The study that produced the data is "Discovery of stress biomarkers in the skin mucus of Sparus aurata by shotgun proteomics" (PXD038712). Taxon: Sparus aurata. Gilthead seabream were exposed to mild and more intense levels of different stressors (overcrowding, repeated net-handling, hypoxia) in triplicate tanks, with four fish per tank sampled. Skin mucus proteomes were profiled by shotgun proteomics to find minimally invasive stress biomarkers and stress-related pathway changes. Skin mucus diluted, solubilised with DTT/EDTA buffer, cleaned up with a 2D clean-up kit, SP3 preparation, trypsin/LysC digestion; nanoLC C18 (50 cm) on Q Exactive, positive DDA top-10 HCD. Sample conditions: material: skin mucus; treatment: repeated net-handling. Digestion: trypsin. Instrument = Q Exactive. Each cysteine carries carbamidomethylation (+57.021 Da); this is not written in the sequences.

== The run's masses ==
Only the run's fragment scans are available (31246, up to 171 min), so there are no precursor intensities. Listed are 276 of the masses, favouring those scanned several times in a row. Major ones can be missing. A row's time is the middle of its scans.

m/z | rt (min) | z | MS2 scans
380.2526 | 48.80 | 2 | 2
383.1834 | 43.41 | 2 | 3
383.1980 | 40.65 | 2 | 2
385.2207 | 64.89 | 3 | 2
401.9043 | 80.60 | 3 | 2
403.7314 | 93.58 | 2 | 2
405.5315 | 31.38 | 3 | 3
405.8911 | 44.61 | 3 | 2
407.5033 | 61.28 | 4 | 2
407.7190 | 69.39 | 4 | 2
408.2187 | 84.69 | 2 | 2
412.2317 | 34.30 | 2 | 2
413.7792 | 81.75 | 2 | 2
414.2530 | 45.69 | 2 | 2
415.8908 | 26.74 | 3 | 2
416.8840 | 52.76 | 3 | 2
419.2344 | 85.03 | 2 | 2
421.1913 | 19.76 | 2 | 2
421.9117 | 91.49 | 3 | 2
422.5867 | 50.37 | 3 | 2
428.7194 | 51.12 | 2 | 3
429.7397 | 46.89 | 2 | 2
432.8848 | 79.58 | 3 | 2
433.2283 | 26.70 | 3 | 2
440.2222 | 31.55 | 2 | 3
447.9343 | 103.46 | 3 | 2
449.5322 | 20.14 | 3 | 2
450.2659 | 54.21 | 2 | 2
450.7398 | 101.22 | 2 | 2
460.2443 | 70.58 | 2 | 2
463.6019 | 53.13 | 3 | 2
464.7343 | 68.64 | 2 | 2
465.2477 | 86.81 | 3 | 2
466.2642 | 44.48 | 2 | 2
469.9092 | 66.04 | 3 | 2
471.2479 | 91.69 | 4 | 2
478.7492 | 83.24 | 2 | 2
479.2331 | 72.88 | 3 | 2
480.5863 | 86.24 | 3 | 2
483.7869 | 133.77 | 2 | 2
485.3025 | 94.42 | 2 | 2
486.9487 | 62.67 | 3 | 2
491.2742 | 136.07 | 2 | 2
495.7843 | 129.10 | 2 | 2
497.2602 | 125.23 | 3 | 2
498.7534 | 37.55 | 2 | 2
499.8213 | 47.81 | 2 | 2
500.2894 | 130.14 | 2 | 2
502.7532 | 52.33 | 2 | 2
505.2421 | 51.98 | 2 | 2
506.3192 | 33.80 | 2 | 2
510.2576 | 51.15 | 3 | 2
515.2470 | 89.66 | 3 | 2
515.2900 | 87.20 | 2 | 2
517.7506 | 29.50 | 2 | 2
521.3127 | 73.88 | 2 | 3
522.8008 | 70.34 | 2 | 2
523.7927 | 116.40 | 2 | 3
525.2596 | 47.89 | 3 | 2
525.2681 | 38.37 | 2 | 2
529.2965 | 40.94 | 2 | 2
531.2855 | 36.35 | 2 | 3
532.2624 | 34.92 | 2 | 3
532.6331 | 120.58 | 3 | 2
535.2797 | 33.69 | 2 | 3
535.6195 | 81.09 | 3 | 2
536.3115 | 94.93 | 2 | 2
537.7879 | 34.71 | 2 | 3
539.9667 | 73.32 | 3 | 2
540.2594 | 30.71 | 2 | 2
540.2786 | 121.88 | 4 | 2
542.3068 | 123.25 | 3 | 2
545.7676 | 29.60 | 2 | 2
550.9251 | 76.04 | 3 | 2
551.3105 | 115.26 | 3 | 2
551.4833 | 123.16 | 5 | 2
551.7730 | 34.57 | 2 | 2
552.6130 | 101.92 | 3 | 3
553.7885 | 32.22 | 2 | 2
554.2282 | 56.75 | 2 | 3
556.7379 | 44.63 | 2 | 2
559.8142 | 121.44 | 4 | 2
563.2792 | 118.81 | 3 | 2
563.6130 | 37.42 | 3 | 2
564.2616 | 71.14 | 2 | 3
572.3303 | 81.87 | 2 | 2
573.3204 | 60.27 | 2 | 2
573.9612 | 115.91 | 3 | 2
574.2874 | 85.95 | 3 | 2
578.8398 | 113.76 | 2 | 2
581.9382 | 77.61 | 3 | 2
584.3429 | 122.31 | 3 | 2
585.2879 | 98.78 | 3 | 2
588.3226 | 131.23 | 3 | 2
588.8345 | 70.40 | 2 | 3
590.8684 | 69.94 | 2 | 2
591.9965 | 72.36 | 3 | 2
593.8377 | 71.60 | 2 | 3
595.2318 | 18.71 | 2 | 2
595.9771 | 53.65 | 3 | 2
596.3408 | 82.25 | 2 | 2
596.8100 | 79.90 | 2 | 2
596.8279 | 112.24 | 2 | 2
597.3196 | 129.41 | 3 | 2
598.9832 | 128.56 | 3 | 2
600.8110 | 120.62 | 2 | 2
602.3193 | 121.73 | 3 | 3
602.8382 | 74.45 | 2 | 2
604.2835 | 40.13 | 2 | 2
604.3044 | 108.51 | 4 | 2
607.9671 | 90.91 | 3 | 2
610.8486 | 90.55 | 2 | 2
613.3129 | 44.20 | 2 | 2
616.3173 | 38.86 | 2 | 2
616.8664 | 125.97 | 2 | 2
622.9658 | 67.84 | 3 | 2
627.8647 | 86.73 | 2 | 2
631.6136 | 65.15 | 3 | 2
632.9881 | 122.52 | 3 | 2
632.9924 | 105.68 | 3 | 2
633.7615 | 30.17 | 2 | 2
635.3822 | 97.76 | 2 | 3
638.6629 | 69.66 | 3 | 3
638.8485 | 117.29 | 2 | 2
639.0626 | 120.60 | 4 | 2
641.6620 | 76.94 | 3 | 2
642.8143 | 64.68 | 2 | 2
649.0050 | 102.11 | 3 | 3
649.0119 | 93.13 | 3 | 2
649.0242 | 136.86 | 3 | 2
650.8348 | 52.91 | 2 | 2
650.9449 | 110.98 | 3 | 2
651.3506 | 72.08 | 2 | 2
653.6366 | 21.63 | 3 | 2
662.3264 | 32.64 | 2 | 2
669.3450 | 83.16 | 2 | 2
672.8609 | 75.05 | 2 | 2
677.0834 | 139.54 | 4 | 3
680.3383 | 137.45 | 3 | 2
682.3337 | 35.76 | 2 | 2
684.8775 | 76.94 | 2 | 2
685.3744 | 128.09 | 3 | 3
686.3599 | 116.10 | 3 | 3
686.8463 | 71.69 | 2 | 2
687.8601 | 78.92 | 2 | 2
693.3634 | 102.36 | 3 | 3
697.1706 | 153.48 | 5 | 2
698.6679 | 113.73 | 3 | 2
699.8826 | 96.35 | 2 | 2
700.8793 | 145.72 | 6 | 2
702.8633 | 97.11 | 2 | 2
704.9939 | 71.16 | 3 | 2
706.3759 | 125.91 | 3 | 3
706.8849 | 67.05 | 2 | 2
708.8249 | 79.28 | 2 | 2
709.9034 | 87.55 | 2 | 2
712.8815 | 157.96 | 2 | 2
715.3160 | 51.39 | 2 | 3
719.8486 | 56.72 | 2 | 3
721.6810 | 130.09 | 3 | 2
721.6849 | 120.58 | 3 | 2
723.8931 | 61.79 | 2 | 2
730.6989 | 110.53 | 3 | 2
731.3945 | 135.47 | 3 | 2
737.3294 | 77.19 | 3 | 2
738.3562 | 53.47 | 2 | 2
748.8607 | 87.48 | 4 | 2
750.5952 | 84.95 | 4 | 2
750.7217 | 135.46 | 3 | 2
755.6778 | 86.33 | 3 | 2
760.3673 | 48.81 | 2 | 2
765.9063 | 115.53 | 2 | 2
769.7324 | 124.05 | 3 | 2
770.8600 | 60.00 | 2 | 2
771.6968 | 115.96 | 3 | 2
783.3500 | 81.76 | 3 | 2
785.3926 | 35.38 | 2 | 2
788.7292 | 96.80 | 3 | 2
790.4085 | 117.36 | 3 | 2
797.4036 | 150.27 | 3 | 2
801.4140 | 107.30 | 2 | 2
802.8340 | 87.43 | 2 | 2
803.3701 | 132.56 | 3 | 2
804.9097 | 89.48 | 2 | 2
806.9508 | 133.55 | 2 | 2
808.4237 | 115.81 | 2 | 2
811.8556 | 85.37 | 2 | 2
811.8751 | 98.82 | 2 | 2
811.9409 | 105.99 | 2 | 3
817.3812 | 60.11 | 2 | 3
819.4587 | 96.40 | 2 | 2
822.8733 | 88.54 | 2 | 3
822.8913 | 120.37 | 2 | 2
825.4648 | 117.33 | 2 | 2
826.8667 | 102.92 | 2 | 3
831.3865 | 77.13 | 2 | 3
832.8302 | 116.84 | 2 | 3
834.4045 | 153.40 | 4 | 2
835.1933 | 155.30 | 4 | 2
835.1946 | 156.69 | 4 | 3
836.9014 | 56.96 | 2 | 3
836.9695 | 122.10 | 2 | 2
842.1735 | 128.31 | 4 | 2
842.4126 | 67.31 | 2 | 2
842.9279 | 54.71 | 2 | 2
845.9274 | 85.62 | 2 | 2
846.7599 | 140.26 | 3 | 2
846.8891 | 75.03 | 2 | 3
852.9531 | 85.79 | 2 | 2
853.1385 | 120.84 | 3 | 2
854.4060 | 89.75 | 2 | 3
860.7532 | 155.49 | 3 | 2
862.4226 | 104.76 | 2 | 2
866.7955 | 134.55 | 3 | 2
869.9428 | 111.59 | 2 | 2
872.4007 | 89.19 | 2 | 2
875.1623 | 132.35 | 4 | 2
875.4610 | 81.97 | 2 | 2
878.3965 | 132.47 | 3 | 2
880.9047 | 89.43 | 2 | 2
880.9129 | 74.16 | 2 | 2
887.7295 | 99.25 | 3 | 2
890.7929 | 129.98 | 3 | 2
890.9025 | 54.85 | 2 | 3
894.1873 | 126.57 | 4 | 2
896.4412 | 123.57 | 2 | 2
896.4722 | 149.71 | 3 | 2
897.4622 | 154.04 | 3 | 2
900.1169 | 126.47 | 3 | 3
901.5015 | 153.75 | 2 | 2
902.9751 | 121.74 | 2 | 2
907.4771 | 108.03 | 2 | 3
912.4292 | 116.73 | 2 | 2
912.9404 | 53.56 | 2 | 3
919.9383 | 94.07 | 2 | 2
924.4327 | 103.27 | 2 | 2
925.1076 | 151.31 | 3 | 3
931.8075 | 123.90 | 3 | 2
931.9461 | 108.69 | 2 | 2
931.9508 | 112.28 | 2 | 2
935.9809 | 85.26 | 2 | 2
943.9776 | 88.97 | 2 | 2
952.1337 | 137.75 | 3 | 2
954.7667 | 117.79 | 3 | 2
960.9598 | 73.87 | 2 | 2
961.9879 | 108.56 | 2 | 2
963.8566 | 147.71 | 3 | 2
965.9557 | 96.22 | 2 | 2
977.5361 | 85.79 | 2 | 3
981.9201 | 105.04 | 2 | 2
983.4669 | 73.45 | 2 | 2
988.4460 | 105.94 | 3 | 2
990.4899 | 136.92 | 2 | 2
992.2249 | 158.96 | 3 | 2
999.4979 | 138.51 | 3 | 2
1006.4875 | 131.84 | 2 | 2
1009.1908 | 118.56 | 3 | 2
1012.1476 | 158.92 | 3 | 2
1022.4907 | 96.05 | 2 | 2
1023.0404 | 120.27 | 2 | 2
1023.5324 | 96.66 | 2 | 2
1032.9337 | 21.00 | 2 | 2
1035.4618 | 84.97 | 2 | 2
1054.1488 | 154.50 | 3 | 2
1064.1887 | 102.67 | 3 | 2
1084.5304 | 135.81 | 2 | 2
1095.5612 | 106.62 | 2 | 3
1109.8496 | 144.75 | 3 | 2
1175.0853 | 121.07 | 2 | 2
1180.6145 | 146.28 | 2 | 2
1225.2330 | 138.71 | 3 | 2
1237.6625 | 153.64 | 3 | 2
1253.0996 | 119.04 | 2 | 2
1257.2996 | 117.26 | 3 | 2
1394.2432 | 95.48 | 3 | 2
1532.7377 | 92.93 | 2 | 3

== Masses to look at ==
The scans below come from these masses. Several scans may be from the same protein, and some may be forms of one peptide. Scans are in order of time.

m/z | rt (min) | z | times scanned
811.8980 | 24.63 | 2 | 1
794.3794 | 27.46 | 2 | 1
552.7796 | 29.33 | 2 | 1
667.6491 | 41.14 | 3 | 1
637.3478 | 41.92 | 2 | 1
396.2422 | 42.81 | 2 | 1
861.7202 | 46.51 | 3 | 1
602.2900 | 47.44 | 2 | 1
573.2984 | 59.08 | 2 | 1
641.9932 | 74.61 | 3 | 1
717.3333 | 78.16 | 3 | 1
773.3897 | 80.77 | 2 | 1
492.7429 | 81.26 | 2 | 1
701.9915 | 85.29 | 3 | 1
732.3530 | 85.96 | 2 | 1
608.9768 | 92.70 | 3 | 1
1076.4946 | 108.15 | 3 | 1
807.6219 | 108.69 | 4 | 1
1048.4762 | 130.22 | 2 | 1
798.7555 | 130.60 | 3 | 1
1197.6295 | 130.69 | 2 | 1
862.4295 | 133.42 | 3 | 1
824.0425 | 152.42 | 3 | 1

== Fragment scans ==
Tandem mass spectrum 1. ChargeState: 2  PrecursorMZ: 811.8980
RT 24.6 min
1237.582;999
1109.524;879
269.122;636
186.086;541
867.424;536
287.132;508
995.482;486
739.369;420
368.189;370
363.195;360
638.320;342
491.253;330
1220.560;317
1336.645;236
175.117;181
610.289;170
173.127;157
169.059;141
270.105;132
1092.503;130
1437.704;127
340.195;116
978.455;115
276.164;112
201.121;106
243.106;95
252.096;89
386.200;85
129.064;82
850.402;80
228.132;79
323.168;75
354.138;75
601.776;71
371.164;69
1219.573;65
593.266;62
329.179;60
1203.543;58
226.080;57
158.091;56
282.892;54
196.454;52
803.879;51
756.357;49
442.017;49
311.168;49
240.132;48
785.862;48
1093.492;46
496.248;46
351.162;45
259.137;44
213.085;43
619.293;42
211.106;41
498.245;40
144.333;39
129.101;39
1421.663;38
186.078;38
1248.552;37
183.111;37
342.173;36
Interpreted peaks:
175.117  y1+ +R
276.164  y2+ +T
363.195  y3+ +S
491.253  y4+ +Q
638.320  y5+ +F
739.369  y6+ +T
867.424  y7+ +Q
995.482  y8+ +Q
498.245  y8++
1109.524  y9+ +N
1237.582  y10+ +Q
619.293  y10++
1336.645  y11+ +V
1437.704  y12+ +T
186.086  b2+ +GQ
287.132  b3+ +T
386.200  b4+ +V
756.357  b7+ +QNQ
850.402  y7-NH3+
978.455  y8-NH3+
1092.503  y9-NH3+
1219.573  y10-H2O+
1220.560  y10-NH3+
169.059  b2-NH3+
269.122  b3-H2O+
270.105  b3-NH3+
368.189  b4-H2O+
496.248  b5-H2O+
610.289  b6-H2O+
158.091  a2+
259.137  a3+
173.127  int. TV-CO
183.111  int. TV-H2O
201.121  int. TV
228.132  int. VQ
243.106  int. QN
311.168  int. QTV-H2O
329.179  int. QTV
342.173  int. VQN
371.164  int. QNQ
Best hit: GQTVQNQQTFQSTR (99%)
Protein: Plakophilin 1 (PKP1, A0A671YI06)

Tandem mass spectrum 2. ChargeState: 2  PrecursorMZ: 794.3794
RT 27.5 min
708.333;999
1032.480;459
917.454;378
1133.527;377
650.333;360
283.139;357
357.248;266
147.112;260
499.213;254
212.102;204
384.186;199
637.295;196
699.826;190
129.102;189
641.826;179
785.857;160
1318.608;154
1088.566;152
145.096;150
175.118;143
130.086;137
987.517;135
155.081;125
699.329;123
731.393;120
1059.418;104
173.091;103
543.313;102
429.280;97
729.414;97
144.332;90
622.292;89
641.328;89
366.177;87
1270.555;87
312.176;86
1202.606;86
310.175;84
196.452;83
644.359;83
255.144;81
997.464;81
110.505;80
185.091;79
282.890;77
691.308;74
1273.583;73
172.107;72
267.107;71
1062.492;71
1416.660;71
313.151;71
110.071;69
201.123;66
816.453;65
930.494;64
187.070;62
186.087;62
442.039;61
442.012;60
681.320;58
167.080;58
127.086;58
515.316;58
Interpreted peaks:
147.112  y1+ +K
429.280  y4+ +GPK
816.453  y9+
930.494  y10+ +N
987.517  y11+ +G
1088.566  y12+ +T
1202.606  y13+ +N
650.333  y14++ +P
129.102  y1-H2O+
130.086  y1-NH3+
641.328  y14-H2O++
641.826  y14-NH3++
699.329  y15-NH3++
785.857  parent-NH3++
313.151  int. PNT
699.826  y15-NH3++ 13C
Best hit: (+42.01)-MDPNTGNSASAAGPKK (90%)
Protein: Diaphanous related formin 1 (DIAPH1, A0A671UCZ0)

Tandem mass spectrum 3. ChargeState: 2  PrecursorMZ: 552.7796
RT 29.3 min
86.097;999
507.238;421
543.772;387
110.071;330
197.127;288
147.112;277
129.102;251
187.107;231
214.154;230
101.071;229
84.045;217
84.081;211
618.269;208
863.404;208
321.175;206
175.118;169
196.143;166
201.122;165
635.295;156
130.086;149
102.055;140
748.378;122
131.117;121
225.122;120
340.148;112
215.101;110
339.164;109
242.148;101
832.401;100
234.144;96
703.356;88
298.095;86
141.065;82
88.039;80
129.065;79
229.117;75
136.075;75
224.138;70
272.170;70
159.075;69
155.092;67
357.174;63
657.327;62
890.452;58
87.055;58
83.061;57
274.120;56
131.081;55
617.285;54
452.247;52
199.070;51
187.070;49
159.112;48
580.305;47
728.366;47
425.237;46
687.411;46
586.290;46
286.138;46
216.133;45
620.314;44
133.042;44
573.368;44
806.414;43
Interpreted peaks:
147.112  y1+ +K
748.378  y8+
890.452  y10+ +AA
215.101  b2+ +DV
286.138  b3+ +A
357.174  b4+ +A
129.102  y1-H2O+
130.086  y1-NH3+
339.164  b4-H2O+
88.039  a1+
187.107  a2+
543.772  parent-H2O++
84.045  immonium E-H2O
84.081  immonium K-NH3
102.055  immonium E
Best hit: DVAAEAVTGSGK (80%); something else (20%)
Protein: ATP-dependent RNA helicase (DDX55, A0A671US76), if the peptide is right

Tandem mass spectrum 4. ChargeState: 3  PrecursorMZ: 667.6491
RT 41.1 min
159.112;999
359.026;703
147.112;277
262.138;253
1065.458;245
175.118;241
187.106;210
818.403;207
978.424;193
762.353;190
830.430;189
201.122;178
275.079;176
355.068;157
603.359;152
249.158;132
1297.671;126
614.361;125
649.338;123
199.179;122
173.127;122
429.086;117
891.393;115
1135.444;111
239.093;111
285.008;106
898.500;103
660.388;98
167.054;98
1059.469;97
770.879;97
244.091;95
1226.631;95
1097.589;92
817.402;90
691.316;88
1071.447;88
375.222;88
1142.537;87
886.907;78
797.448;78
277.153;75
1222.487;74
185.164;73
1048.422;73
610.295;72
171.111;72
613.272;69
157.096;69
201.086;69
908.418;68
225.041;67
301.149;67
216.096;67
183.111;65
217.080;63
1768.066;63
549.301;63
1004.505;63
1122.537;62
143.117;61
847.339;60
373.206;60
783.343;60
Interpreted peaks:
147.112  y1+ +K
262.138  y2+ +D
375.222  y3+ +I
660.388  y6+ +TAL
797.448  y7+ +H
898.500  y8+ +T
1097.589  y10+ +AQ
549.301  y10++
1226.631  y11+ +E
1297.671  y12+ +A
649.338  y12++
770.879  y14++ +NE
187.106  b2+ +SV
301.149  b3+ +N
159.112  a2+
Best hit: SVNCNEAEAQTHTALIDK (99%)
Protein: E3 ubiquitin-protein ligase (UBR1, A0A671W4F3)

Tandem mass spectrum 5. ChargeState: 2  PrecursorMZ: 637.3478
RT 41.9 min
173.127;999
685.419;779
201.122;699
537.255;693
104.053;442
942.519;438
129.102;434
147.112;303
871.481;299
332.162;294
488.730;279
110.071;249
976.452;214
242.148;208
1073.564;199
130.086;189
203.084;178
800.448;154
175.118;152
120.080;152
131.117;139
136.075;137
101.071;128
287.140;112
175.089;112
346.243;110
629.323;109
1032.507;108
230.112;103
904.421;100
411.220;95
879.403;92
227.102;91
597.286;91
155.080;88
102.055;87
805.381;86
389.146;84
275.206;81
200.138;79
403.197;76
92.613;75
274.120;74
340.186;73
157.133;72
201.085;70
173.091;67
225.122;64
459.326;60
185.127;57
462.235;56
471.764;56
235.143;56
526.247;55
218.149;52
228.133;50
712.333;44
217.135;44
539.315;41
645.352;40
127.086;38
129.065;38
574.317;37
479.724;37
Interpreted peaks:
147.112  y1+ +K
275.206  y2+ +K
346.243  y3+ +A
459.326  y4+ +I
685.419  y6+ +PE
800.448  y7+ +D
871.481  y8+ +A
942.519  y9+ +A
471.764  y9++
1073.564  y10+ +M
201.122  b2+ +SL
332.162  b3+ +M
403.197  b4+ +A
129.102  y1-H2O+
130.086  y1-NH3+
173.127  a2+
157.133  int. IA-CO
175.089  int. MA-CO
185.127  int. IA
200.138  int. AK
203.084  int. MA
227.102  int. PE
274.120  int. MAA
340.186  int. PEI
389.146  int. MAAD
411.220  int. PEIA
539.315  int. PEIAK
102.055  immonium E
104.053  immonium M
Best hit: SLMAADPEIAKK (99%)
Protein: Plakophilin 1 (PKP1, A0A671YI06)
Further peaks fit a co-eluting peptide: LQVQCANIEAK [z=2] - y2+ 218.149, b2+ 242.148, y5+ 574.317, y6+ 645.352, y7+ 805.381, y9+ 1032.507

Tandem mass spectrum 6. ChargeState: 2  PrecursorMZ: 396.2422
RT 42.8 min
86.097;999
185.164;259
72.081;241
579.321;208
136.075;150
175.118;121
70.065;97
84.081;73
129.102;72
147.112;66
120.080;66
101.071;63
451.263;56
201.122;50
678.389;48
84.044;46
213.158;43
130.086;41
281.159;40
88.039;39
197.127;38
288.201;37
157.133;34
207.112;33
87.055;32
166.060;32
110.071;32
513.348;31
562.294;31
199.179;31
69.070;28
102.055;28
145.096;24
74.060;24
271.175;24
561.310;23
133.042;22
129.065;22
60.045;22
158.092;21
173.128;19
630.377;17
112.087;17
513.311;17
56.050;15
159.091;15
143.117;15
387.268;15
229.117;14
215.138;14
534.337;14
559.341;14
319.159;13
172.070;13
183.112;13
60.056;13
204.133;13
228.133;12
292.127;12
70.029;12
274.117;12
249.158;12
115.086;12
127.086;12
Interpreted peaks:
175.118  y1+ +R
387.268  y3+ +LV
534.337  y4+ +F
201.122  b2+ +SL
158.092  y1-NH3+
183.112  b2-H2O+
60.045  a1+
173.128  a2+
185.164  int. LV-CO
213.158  int. LV
72.081  immonium V
86.097  immonium L/I
112.087  immonium R-NH3
120.080  immonium F
Best hit: SLGFLVR (55%); something else (45%)
Protein: Rap-GAP domain-containing protein (ctsa, A0A671UWA0), if the peptide is right

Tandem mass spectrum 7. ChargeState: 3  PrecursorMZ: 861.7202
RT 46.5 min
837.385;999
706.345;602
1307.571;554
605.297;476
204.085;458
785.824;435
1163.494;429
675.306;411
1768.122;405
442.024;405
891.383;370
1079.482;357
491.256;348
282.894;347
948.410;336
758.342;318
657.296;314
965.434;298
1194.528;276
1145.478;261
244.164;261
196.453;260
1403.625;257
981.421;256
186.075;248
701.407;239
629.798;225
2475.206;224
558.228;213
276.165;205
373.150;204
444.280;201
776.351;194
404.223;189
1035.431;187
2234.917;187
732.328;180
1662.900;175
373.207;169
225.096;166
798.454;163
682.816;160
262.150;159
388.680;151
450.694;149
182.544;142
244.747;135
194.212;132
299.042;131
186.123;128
Interpreted peaks:
276.165  y2+ +TR
404.223  y3+ +Q
491.256  y4+ +S
605.297  y5+ +N
706.345  y6+ +T
837.385  y7+ +M
965.434  y8+ +Q
1079.482  y9+ +N
1307.571  y11+ +NN
225.096  b2+ +HS
675.306  b6+
776.351  b7+ +T
388.680  b7++
891.383  b8+ +N(+0.98)
948.410  b9+ +G
1035.431  b10+ +S
1163.494  b11+ +Q
1403.625  y12-NH3+
558.228  b5-H2O+
657.296  b6-H2O+
758.342  b7-H2O+
1145.478  b11-H2O+
981.421  b18-NH3++
Best hit: HSTYSVTN(+0.98)GSQLNNNQMTNSQTR (99%)
Protein: Plakophilin 1 (PKP1, A0A671YI06)

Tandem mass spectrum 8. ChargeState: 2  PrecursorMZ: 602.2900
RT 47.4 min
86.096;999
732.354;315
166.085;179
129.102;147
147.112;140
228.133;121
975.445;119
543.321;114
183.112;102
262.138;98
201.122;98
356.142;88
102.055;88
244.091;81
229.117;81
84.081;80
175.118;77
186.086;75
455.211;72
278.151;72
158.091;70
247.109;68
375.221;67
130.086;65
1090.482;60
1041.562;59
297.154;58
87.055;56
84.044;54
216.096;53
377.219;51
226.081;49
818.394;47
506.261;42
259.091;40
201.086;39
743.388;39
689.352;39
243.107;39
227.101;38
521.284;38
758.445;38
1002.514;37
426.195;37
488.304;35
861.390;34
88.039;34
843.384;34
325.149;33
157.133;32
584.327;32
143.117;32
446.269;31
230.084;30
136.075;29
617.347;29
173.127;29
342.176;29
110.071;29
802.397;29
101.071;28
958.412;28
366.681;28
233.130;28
Interpreted peaks:
147.112  y1+ +K
262.138  y2+ +D
375.221  y3+ +I
488.304  y4+ +L
617.347  y5+ +E
1090.482  y9+
229.117  b2+ +LD
129.102  y1-H2O+
130.086  y1-NH3+
201.122  a2+
84.044  immonium E-H2O
84.081  immonium K-NH3
86.096  immonium L/I
87.055  immonium N
88.039  immonium D
102.055  immonium E
Best hit: LDDNEELIDK (99%)
Protein: Signal recognition particle 54 kDa protein (SRP54, A0A671YK47)
Further peaks fit a co-eluting peptide: GGLNEPEEVMK [z=2] - b3+ 228.133, y2+ 278.151, b4+ 342.176, y3+ 377.219, y4+ 506.261, y6+ 732.354, y8+ 975.445

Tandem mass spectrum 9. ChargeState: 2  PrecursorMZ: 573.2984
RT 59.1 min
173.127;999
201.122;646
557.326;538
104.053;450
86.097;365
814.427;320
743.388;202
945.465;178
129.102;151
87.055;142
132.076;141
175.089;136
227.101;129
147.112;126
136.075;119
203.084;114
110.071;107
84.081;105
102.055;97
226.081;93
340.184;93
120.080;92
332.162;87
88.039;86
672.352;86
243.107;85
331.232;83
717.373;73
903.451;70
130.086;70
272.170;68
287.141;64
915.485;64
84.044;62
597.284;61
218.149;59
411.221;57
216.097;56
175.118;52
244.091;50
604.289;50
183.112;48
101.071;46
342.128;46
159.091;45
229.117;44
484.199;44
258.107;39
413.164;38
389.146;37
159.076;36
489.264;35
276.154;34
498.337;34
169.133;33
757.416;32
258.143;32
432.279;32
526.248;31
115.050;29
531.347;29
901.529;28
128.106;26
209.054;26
Relative to scan 5, this peptide measures about 128.10 Da lighter. The peaks in common include scan 5's b2+, b3+ and y1+. Moved by the same mass: that scan's y3+ to 218.149 (y2+ here), y4+ to 331.232 (y3+ here), y6+ to 557.326 (y5+ here), y7+ to 672.352 (y6+ here), y8+ to 743.388 (y7+ here).
Interpreted peaks:
147.112  y1+ +K
218.149  y2+ +A
331.232  y3+ +I
557.326  y5+ +PE
672.352  y6+ +D
743.388  y7+ +A
814.427  y8+ +A
945.465  y9+ +M
201.122  b2+ +SL
332.162  b3+ +M
129.102  y1-H2O+
130.086  y1-NH3+
183.112  b2-H2O+
173.127  a2+
175.089  int. MA-CO
203.084  int. MA
227.101  int. PE
258.107  int. AAD
340.184  int. PEI
342.128  int. DPE
389.146  int. MAAD
411.221  int. PEIA
413.164  int. ADPE
84.044  immonium E-H2O
84.081  immonium K-NH3
86.097  immonium L/I
88.039  immonium D
102.055  immonium E
104.053  immonium M
Best hit: SLMAADPEIAK (99%)
Protein: Plakophilin 1 (PKP1, A0A671YI06)

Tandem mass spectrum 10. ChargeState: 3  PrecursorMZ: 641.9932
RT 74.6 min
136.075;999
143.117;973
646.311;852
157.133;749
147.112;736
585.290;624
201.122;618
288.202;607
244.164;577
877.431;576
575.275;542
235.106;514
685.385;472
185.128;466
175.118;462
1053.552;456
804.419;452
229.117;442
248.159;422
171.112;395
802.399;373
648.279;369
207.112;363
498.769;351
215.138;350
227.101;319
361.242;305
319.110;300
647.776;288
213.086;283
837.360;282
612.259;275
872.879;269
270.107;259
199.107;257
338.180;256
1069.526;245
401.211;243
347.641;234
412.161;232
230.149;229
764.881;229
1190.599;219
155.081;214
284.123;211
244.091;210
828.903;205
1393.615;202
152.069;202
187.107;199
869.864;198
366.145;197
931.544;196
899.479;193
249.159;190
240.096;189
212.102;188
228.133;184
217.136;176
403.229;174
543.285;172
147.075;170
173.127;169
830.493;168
Interpreted peaks:
147.112  y1+ +K
248.159  y2+ +T
361.242  y3+ +I
830.493  y8+
931.544  y9+ +T
828.903  y15++
877.431  y16++ +P
585.290  y16+++
171.112  b2+ +GL
1393.615  b13+
230.149  y2-H2O+
143.117  a2+
Best hit: GLPENESHETGLEAVITK (90%)
Protein: E3 ubiquitin-protein ligase (UBR1, A0A671W4F3)

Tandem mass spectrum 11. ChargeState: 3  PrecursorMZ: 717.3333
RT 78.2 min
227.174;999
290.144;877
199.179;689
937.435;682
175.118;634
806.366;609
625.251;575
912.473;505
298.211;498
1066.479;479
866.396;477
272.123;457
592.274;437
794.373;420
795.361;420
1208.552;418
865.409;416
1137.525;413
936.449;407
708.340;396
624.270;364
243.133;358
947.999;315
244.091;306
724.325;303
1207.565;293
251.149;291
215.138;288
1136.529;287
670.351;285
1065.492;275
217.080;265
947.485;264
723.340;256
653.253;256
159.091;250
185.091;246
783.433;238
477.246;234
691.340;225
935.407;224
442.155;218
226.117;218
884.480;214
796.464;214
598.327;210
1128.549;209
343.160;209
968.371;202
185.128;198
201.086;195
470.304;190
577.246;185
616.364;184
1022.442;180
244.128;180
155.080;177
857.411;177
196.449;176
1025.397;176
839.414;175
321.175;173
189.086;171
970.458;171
Interpreted peaks:
477.246  y4+
592.274  y5+ +D
691.340  y6+ +V
806.366  y7+ +D
935.407  y8+ +E
1022.442  y9+ +S
272.123  b3+ +AAE
670.351  b6+ +LRE
783.433  b7+ +I
912.473  b8+ +E
1128.549  b10+ +TD
244.128  a3+
884.480  a8+
Best hit: AAELREIETDSEDVDMQAK (99%)
Protein: THO complex 1 (THOC1, A0A671XYG0)

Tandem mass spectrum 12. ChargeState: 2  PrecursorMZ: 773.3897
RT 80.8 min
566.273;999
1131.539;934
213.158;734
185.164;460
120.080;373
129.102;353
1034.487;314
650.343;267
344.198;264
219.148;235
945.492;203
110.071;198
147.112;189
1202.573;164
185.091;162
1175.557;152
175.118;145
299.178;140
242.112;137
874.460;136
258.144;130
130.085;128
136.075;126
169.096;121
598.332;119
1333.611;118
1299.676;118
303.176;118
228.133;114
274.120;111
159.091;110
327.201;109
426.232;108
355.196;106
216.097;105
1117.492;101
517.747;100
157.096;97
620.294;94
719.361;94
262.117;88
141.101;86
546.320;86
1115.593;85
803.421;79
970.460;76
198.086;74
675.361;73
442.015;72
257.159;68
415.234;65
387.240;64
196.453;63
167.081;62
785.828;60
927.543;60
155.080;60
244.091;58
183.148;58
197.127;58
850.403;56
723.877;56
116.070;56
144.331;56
Interpreted peaks:
175.118  y1+ +R
303.176  y2+ +Q
620.294  y5+ +STE
719.361  y6+ +V
850.403  y7+ +M
1034.487  y9+ +PS
517.747  y9++
1131.539  y10+ +P
566.273  y10++
1202.573  y11+ +A
1333.611  y12+ +M
213.158  b2+ +VL
344.198  b3+ +M
415.234  b4+ +A
185.164  a2+
387.240  a4+
141.101  int. AP-CO
157.096  int. PS-CO
167.081  int. PS-H2O
169.096  int. AP
185.091  int. PS
Best hit: VLMAPPSMVSTEQR (99%)
Protein: Exportin-4 (XPO4, A0A671UI62)
Further peaks fit a co-eluting peptide: VFPSGLAAQEGTIQK [z=2] - y1+ 147.112, y5+ 546.320, y6+ 675.361, y7+ 803.421, y8+ 874.460, y9+ 945.492, y11+ 1115.593, y13+ 1299.676

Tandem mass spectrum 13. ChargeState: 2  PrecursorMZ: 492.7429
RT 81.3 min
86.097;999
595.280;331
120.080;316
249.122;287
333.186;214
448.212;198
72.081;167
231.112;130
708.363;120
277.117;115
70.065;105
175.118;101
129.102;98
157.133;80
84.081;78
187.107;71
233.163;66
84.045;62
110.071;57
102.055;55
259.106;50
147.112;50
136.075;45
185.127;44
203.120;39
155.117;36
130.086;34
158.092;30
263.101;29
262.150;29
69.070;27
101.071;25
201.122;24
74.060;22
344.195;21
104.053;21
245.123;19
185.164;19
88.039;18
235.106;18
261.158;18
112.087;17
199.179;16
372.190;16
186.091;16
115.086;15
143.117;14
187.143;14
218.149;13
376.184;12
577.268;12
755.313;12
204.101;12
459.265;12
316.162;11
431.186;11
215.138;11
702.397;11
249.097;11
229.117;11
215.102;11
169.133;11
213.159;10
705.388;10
Interpreted peaks:
175.118  y1+ +R
262.150  y2+ +S
333.186  y3+ +A
448.212  y4+ +D
595.280  y5+ +F
708.363  y6+ +I
277.117  b2+ +EF
158.092  y1-NH3+
245.123  y2-NH3+
316.162  y3-NH3+
431.186  y4-NH3+
577.268  y5-H2O+
259.106  b2-H2O+
372.190  b3-H2O+
102.055  a1+
249.122  a2+
233.163  int. FI-CO
235.106  int. FD-CO
261.158  int. FI
263.101  int. FD
376.184  int. IFD
84.045  immonium E-H2O
86.097  immonium L/I
88.039  immonium D
112.087  immonium R-NH3
120.080  immonium F
Best hit: EFIFDASR (99%)
Protein: Plakophilin 1 (PKP1, A0A671YI06)

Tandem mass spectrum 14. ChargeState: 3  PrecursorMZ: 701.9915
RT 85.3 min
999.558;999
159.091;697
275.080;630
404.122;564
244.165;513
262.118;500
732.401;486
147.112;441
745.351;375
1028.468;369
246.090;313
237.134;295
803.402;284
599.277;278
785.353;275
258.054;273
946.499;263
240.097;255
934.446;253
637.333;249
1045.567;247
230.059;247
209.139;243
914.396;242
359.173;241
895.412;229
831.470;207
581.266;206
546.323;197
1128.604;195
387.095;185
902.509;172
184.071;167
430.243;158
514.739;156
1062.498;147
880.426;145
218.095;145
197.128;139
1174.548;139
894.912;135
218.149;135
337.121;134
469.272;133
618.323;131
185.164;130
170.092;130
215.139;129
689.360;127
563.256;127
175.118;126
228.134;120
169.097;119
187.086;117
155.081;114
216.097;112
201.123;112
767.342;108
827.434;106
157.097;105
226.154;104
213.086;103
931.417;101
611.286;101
Interpreted peaks:
147.112  y1+ +K
244.165  y2+ +P
430.243  y3+ +W
618.323  y5+ +ST
689.360  y6+ +A
803.402  y7+ +N
934.446  y8+ +M
1062.498  y9+ +Q
237.134  b2+ +HV
599.277  b6+
785.353  b7+ +W
914.396  b8+ +E
226.154  y2-H2O+
581.266  b6-H2O+
767.342  b7-H2O+
209.139  a2+
159.091  immonium W
Best hit: HVSSSTWEQQMNASTWPK (99%)
Protein: Plakophilin 1 (PKP1, A0A671YI06)
Further peaks fit a co-eluting peptide: CNEPAVWSQLAK [z=2] - y2+ 218.149, b2+ 275.080, b3+ 404.122, y5+ 546.323, y6+ 732.401, y7+ 831.470, y8+ 902.509, y9+ 999.558, y10+ 1128.604

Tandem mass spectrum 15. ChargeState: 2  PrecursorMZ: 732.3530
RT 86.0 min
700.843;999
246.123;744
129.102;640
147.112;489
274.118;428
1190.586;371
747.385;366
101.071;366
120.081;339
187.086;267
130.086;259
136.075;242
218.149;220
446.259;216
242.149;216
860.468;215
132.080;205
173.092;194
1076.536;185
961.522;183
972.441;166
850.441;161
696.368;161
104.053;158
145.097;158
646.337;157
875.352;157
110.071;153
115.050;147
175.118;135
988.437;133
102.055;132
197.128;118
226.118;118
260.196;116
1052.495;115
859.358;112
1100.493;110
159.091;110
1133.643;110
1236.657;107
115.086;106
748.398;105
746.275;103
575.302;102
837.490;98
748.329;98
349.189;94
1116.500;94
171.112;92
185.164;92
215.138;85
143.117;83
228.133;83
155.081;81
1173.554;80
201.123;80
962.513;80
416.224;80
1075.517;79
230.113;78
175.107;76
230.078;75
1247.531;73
Interpreted peaks:
147.112  y1+ +K
446.259  y4+ +GLE
575.302  y5+ +E
646.337  y6+ +A
747.385  y7+ +T
860.468  y8+ +I
961.522  y9+ +T
1076.536  y10+ +D
1190.586  y11+ +N
274.118  b2+ +SW
129.102  y1-H2O+
130.086  y1-NH3+
1173.554  y11-NH3+
246.123  a2+
102.055  immonium E
159.091  immonium W
Best hit: SWNDTITAEGLEK (98%)
Protein: FACT complex subunit (SUPT16H, A0A671XDS0)

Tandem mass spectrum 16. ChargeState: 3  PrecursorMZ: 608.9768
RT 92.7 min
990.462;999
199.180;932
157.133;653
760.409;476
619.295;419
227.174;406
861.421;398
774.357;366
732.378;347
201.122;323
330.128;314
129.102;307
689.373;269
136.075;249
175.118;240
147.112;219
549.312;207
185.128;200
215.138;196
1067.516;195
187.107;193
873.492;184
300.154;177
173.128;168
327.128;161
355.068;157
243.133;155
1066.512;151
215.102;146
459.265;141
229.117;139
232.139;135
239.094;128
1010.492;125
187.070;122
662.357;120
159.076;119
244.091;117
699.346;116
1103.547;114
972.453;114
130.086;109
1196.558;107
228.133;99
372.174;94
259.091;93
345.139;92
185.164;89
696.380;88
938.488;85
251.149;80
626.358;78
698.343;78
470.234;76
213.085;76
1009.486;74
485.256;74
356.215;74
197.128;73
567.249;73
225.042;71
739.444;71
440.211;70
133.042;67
Interpreted peaks:
147.112  y1+ +K
774.357  y7+
251.149  b2+ +HL
549.312  b5+ +LNA
696.380  b6+ +F
938.488  b8+ +NQ
129.102  y1-H2O+
130.086  y1-NH3+
Best hit: HLLNAFNQIPGNETEK (90%)
Protein: THO complex 1 (THOC1, A0A671XYG0)
Further peaks fit a co-eluting peptide: AIDVDIEGPDVDIEGHK [z=3] - b2+ 185.128, b3+ 300.154, y4+ 470.234, y6+ 698.343, y9+ 1009.486, y10+ 1066.512

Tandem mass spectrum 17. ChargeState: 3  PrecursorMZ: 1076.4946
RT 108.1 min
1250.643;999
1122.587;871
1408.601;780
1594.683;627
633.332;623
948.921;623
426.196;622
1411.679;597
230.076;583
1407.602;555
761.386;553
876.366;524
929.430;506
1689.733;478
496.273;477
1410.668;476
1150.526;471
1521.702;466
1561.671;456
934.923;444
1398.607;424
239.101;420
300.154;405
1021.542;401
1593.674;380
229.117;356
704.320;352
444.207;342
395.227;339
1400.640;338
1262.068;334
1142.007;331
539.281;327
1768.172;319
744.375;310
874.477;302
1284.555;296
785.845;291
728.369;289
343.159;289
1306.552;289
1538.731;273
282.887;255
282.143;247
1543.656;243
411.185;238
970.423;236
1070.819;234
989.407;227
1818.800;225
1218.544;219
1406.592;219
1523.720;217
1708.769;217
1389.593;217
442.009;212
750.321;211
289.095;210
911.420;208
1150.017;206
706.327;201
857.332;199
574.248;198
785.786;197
Interpreted peaks:
395.227  y3+ +TFK
496.273  y4+ +T
633.332  y5+ +H
761.386  y6+ +Q
874.477  y7+ +I
1021.542  y8+ +F
1122.587  y9+ +T
1250.643  y11+ +GA
1410.668  y12+ +C
1538.731  y13+ +Q
1150.017  y19++
1218.544  y20++ +H
1262.068  y21++ +S
300.154  b3+ +EAV
929.430  b8+
1284.555  b11+ +PEE
1398.607  b12+ +N
1561.671  b13+ +Y
1689.733  b14+ +Q
989.407  b16++ +QC
1521.702  y13-NH3+
282.143  b3-H2O+
411.185  b4-H2O+
574.248  b5-H2O+
911.420  b8-H2O+
1543.656  b13-H2O+
1408.601  b24-NH3++
1070.819  parent-NH3+++
229.117  int. VE
289.095  int. QC
1150.526  y19++ 13C
1411.679  y12+ 13C
Best hit: EAVEYLSHPEENYQQCGATFIQHTTFK (99%)
Protein: Plakophilin 1 (PKP1, A0A671YI06)
Further peaks fit a co-eluting peptide: DNLTLWTSDVQGDGEEQNK [z=2] - b2+ 230.076, b3+ 343.159, b4+ 444.207, y6+ 704.320, y8+ 876.366, y13+ 1406.592

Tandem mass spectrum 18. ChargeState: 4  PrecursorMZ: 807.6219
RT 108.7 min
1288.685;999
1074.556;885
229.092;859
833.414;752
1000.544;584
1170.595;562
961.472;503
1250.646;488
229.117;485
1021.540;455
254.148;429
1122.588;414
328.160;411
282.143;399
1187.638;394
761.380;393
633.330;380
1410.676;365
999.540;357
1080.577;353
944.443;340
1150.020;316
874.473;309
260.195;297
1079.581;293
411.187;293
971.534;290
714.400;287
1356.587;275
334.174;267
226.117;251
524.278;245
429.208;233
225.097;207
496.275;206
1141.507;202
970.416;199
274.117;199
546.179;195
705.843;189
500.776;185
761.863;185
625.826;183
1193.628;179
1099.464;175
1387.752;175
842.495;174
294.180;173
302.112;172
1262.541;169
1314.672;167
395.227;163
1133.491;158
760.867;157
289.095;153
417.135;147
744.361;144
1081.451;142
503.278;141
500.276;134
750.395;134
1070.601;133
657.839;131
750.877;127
Same neutral mass as scan 17, at another charge. Recurring here: scan 17's y4+, y5+, y7+, y8+, y9+, y11+, y12+ and y19++.
Interpreted peaks:
294.180  y2+ +FK
395.227  y3+ +T
496.275  y4+ +T
633.330  y5+ +H
874.473  y7+ +IQ
1021.540  y8+ +F
1122.588  y9+ +T
1193.628  y10+ +A
1250.646  y11+ +G
625.826  y11++
1410.676  y12+ +C
705.843  y12++
1150.020  y19++
744.361  y6-NH3+
760.867  y13-H2O++
1141.507  y19-NH3++
282.143  b3-H2O+
411.187  b4-H2O+
289.095  int. CGA
Best hit: EAVEYLSHPEENYQQCGATFIQHTTFK (90%)
Protein: Plakophilin 1 (PKP1, A0A671YI06)
Further peaks fit a co-eluting peptide: NNVTLLQGCIDQLK [z=2] - b2+ 229.092, y2+ 260.195, b3+ 328.160, b4+ 429.208, y4+ 503.278, y7+ 833.414, y8+ 961.472, y9+ 1074.556, y10+ 1187.638, y11+ 1288.685, y12+ 1387.752

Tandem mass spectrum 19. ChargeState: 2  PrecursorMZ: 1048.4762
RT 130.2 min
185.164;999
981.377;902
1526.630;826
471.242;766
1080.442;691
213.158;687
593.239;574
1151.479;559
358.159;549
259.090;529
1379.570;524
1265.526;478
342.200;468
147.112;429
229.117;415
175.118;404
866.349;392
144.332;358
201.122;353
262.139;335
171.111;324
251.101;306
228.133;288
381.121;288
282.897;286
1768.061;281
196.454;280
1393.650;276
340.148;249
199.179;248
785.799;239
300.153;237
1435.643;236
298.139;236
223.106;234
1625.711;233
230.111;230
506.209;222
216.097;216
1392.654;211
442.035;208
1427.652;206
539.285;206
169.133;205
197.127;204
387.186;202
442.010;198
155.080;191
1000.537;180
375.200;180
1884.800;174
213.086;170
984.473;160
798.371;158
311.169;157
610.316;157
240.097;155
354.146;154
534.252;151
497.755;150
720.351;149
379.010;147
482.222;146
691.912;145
Interpreted peaks:
147.112  y1+ +K
262.139  y2+ +D
506.209  y4+ +DE
593.239  y5+ +S
866.349  y7+ +CL
981.377  y8+ +D
1080.442  y9+ +V
1151.479  y10+ +A
1265.526  y11+ +N
1379.570  y12+ +N
1526.630  y13+ +F
1625.711  y14+ +V
213.158  b2+ +LV
342.200  b3+ +E
471.242  b4+ +E
185.164  a2+
171.111  int. AV
201.122  int. LS
229.117  int. VE
259.090  int. EE
340.148  int. VEE-H2O
358.159  int. VEE
Best hit: LVEEVFNNAVDCLSDEDK (99%)
Protein: Exosome RNA helicase MTR4 (MTREX, A0A671V4T6)

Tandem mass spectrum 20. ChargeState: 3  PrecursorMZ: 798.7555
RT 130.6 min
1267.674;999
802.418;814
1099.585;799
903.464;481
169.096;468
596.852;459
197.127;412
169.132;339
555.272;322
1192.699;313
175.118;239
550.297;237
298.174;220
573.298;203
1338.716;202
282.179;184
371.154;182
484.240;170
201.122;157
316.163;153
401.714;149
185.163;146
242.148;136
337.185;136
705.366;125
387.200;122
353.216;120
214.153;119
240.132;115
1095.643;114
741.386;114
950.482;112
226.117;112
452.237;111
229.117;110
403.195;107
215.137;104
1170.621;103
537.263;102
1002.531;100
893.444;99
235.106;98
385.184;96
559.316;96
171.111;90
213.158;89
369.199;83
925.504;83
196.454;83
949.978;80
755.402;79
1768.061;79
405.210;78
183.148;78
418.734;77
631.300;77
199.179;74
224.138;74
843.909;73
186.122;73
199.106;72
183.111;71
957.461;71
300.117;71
Interpreted peaks:
175.118  y1+ +R
705.366  y6+
802.418  y7+ +P
401.714  y7++
903.464  y8+ +T
452.237  y8++
1002.531  y9+ +V
1099.585  y10+ +P
550.297  y10++
1170.621  y11+ +A
1267.674  y12+ +P
1338.716  y13+ +A
300.117  b3+ +SDP
371.154  b4+ +A
484.240  b5+ +L
555.272  b6+ +A
957.461  b10+
537.263  b6-H2O+
169.096  int. PA
169.132  int. PV-CO
171.111  int. VA
183.111  int. VT-H2O
197.127  int. PV
199.106  int. TP
201.122  int. VT
214.153  int. QI-CO
235.106  int. FS
240.132  int. APA
242.148  int. QI
282.179  int. PAL
298.174  int. PVT
316.163  int. PAF
337.185  int. APAP
353.216  int. PALA
387.200  int. APAF
403.195  int. PAFS
405.210  int. AFSV
573.298  int. PAFSVA
Best hit: SDPALAPAFSVAPAPVTPSAQIMR (99%)
Protein: Plakophilin 1 (PKP1, A0A671YI06)

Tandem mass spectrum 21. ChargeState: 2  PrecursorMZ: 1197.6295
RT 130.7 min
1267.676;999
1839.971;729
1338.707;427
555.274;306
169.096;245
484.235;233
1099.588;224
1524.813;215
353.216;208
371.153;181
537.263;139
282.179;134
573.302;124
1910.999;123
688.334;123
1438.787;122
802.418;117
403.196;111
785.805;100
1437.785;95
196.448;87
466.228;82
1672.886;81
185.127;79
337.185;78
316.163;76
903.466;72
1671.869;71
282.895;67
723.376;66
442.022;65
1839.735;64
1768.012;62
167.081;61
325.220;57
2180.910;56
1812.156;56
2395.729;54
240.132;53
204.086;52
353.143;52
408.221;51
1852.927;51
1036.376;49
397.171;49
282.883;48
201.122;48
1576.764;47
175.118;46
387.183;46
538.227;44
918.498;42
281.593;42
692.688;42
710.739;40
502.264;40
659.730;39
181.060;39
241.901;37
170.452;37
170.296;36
The same neutral mass as scan 20, in a different charge state and at about the same time. The peaks in common include that scan's b5+, b6+, y1+, y7+, y8+, y10+, y12+ and y13+.
Interpreted peaks:
175.118  y1+ +R
802.418  y7+
903.466  y8+ +T
1099.588  y10+ +PV
1267.676  y12+ +PA
1338.707  y13+ +A
1437.785  y14+ +V
1524.813  y15+ +S
1671.869  y16+ +F
1839.971  y18+ +PA
1910.999  y19+ +A
371.153  b4+
484.235  b5+ +L
555.274  b6+ +A
688.334  y6-NH3+
353.143  b4-H2O+
466.228  b5-H2O+
537.263  b6-H2O+
169.096  int. PA
185.127  int. AL
201.122  int. VT
240.132  int. APA
282.179  int. PAL
316.163  int. PAF
337.185  int. APAP
353.216  int. PALA
403.196  int. PAFS
502.264  int. PAFSV
573.302  int. PAFSVA
1438.787  y14+ 13C
1672.886  y16+ 13C
Best hit: SDPALAPAFSVAPAPVTPSAQIMR (99%)
Protein: Plakophilin 1 (PKP1, A0A671YI06)

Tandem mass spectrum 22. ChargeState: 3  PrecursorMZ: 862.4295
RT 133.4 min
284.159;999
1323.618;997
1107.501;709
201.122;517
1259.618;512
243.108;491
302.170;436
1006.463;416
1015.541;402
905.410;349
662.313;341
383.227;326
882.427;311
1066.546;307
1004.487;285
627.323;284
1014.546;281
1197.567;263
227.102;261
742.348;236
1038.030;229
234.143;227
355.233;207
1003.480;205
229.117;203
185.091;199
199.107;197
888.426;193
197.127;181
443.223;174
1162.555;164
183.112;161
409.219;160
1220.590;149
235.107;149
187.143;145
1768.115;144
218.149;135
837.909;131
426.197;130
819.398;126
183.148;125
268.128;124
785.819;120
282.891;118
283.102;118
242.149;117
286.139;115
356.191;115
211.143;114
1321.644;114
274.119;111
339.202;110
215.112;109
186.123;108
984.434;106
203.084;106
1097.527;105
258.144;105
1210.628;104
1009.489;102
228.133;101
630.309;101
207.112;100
Interpreted peaks:
409.219  y3+ +SFR
627.323  y5+ +FA
742.348  y6+ +D
905.410  y7+ +Y
1006.463  y8+ +T
1107.501  y9+ +T
1220.590  y10+ +L
1321.644  y11+ +T
243.108  b3+ +NGA
356.191  b4+ +L
443.223  b5+ +S
1009.489  b11+
426.197  b5-NH3+
215.112  a3+
242.149  int. GAL
268.128  int. SPT-H2O
286.139  int. SPT
Best hit: NGALSPSPTSPGPTTLTTYDFASFR (90%)
Protein: Plakophilin 1 (PKP1, A0A671YI06)

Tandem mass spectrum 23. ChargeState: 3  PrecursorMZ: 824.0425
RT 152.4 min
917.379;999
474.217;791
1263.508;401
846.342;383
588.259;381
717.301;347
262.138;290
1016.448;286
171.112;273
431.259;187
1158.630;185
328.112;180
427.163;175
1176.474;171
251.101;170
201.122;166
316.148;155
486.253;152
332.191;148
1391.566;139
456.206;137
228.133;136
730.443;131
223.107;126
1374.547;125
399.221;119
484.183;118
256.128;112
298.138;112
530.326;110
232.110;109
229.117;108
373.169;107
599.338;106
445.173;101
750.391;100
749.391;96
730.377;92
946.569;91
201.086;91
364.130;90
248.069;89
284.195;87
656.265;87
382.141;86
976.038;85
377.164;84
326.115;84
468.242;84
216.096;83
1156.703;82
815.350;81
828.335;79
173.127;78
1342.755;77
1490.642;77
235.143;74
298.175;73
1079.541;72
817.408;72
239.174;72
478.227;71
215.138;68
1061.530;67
Interpreted peaks:
262.138  y2+ +DK
377.164  y3+ +D
474.217  y4+ +P
588.259  y5+ +N
717.301  y6+ +E
846.342  y7+ +E
917.379  y8+ +A
1016.448  y9+ +V
1176.474  y10+ +C
1263.508  y11+ +S
1391.566  y12+ +Q
1490.642  y13+ +V
171.112  b2+ +GL
284.195  b3+ +I
399.221  b4+ +D
486.253  b5+ +S
599.338  b6+ +L
730.377  b7+ +M
817.408  b8+ +S
1079.541  b10+ +YV
456.206  y4-H2O+
828.335  y7-H2O+
1374.547  y12-NH3+
468.242  b5-H2O+
1061.530  b10-H2O+
173.127  int. SL-CO
201.086  int. AE
201.122  int. SL
216.096  int. QS
223.107  int. SY-CO
228.133  int. VQ
229.117  int. ID
248.069  int. SC
251.101  int. SY
298.138  int. IDS-H2O
316.148  int. IDS
328.112  int. PDD
364.130  int. MSY-H2O
382.141  int. MSY
478.227  int. SYVQ
Best hit: GLIDSLMSYVQSCVAEENPDDK (99%)
Protein: Plakophilin 1 (PKP1, A0A671YI06)

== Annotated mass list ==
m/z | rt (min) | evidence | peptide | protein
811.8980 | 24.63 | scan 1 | GQTVQNQQTFQSTR | PKP1
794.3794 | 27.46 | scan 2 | (+42.01)-MDPNTGNSASAAGPKK | DIAPH1
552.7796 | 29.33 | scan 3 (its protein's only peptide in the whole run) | DVAAEAVTGSGK (uncertain) | DDX55, if the peptide is right (rests on one peptide)
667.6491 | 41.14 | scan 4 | SVNCNEAEAQTHTALIDK | UBR1
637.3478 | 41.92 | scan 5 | SLMAADPEIAKK | PKP1
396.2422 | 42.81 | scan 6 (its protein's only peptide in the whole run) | SLGFLVR (uncertain) | ctsa, if the peptide is right (rests on one peptide)
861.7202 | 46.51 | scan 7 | HSTYSVTN(+0.98)GSQLNNNQMTNSQTR | PKP1
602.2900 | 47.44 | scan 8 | LDDNEELIDK | SRP54
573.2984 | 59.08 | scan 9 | SLMAADPEIAK | PKP1
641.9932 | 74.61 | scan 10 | GLPENESHETGLEAVITK | UBR1
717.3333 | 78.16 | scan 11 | AAELREIETDSEDVDMQAK | THOC1
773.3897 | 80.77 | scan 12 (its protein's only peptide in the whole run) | VLMAPPSMVSTEQR | XPO4 (rests on one peptide)
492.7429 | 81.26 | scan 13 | EFIFDASR | PKP1
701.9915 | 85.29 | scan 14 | HVSSSTWEQQMNASTWPK | PKP1
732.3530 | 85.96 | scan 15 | SWNDTITAEGLEK | SUPT16H
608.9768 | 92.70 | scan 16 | HLLNAFNQIPGNETEK | THOC1
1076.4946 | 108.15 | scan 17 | EAVEYLSHPEENYQQCGATFIQHTTFK | PKP1
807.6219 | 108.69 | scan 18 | EAVEYLSHPEENYQQCGATFIQHTTFK | PKP1
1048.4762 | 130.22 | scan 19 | LVEEVFNNAVDCLSDEDK | MTREX
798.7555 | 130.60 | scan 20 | SDPALAPAFSVAPAPVTPSAQIMR | PKP1
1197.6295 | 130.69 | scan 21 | SDPALAPAFSVAPAPVTPSAQIMR | PKP1
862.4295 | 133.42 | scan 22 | NGALSPSPTSPGPTTLTTYDFASFR | PKP1
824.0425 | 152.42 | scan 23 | GLIDSLMSYVQSCVAEENPDDK | PKP1

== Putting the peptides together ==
- Scans 1, 5, 7, 9, 13, 14, 17, 18, 20, 21, 22 and 23: 10 peptides of Plakophilin 1 (PKP1, A0A671YI06). These scans cover residues 53-77, 116-133, 143-166, 169-182, 186-208, 250-276, 427-448, 503-510 and 647-658 of its 727 residues.
- Scans 4 and 10: 2 peptides of E3 ubiquitin-protein ligase (UBR1, A0A671W4F3). These scans cover residues 236-253 and 774-791 of its 1741 residues.
- Scans 11 and 16: 2 peptides of THO complex 1 (THOC1, A0A671XYG0). These scans cover residues 31-46 and 598-616 of its 658 residues.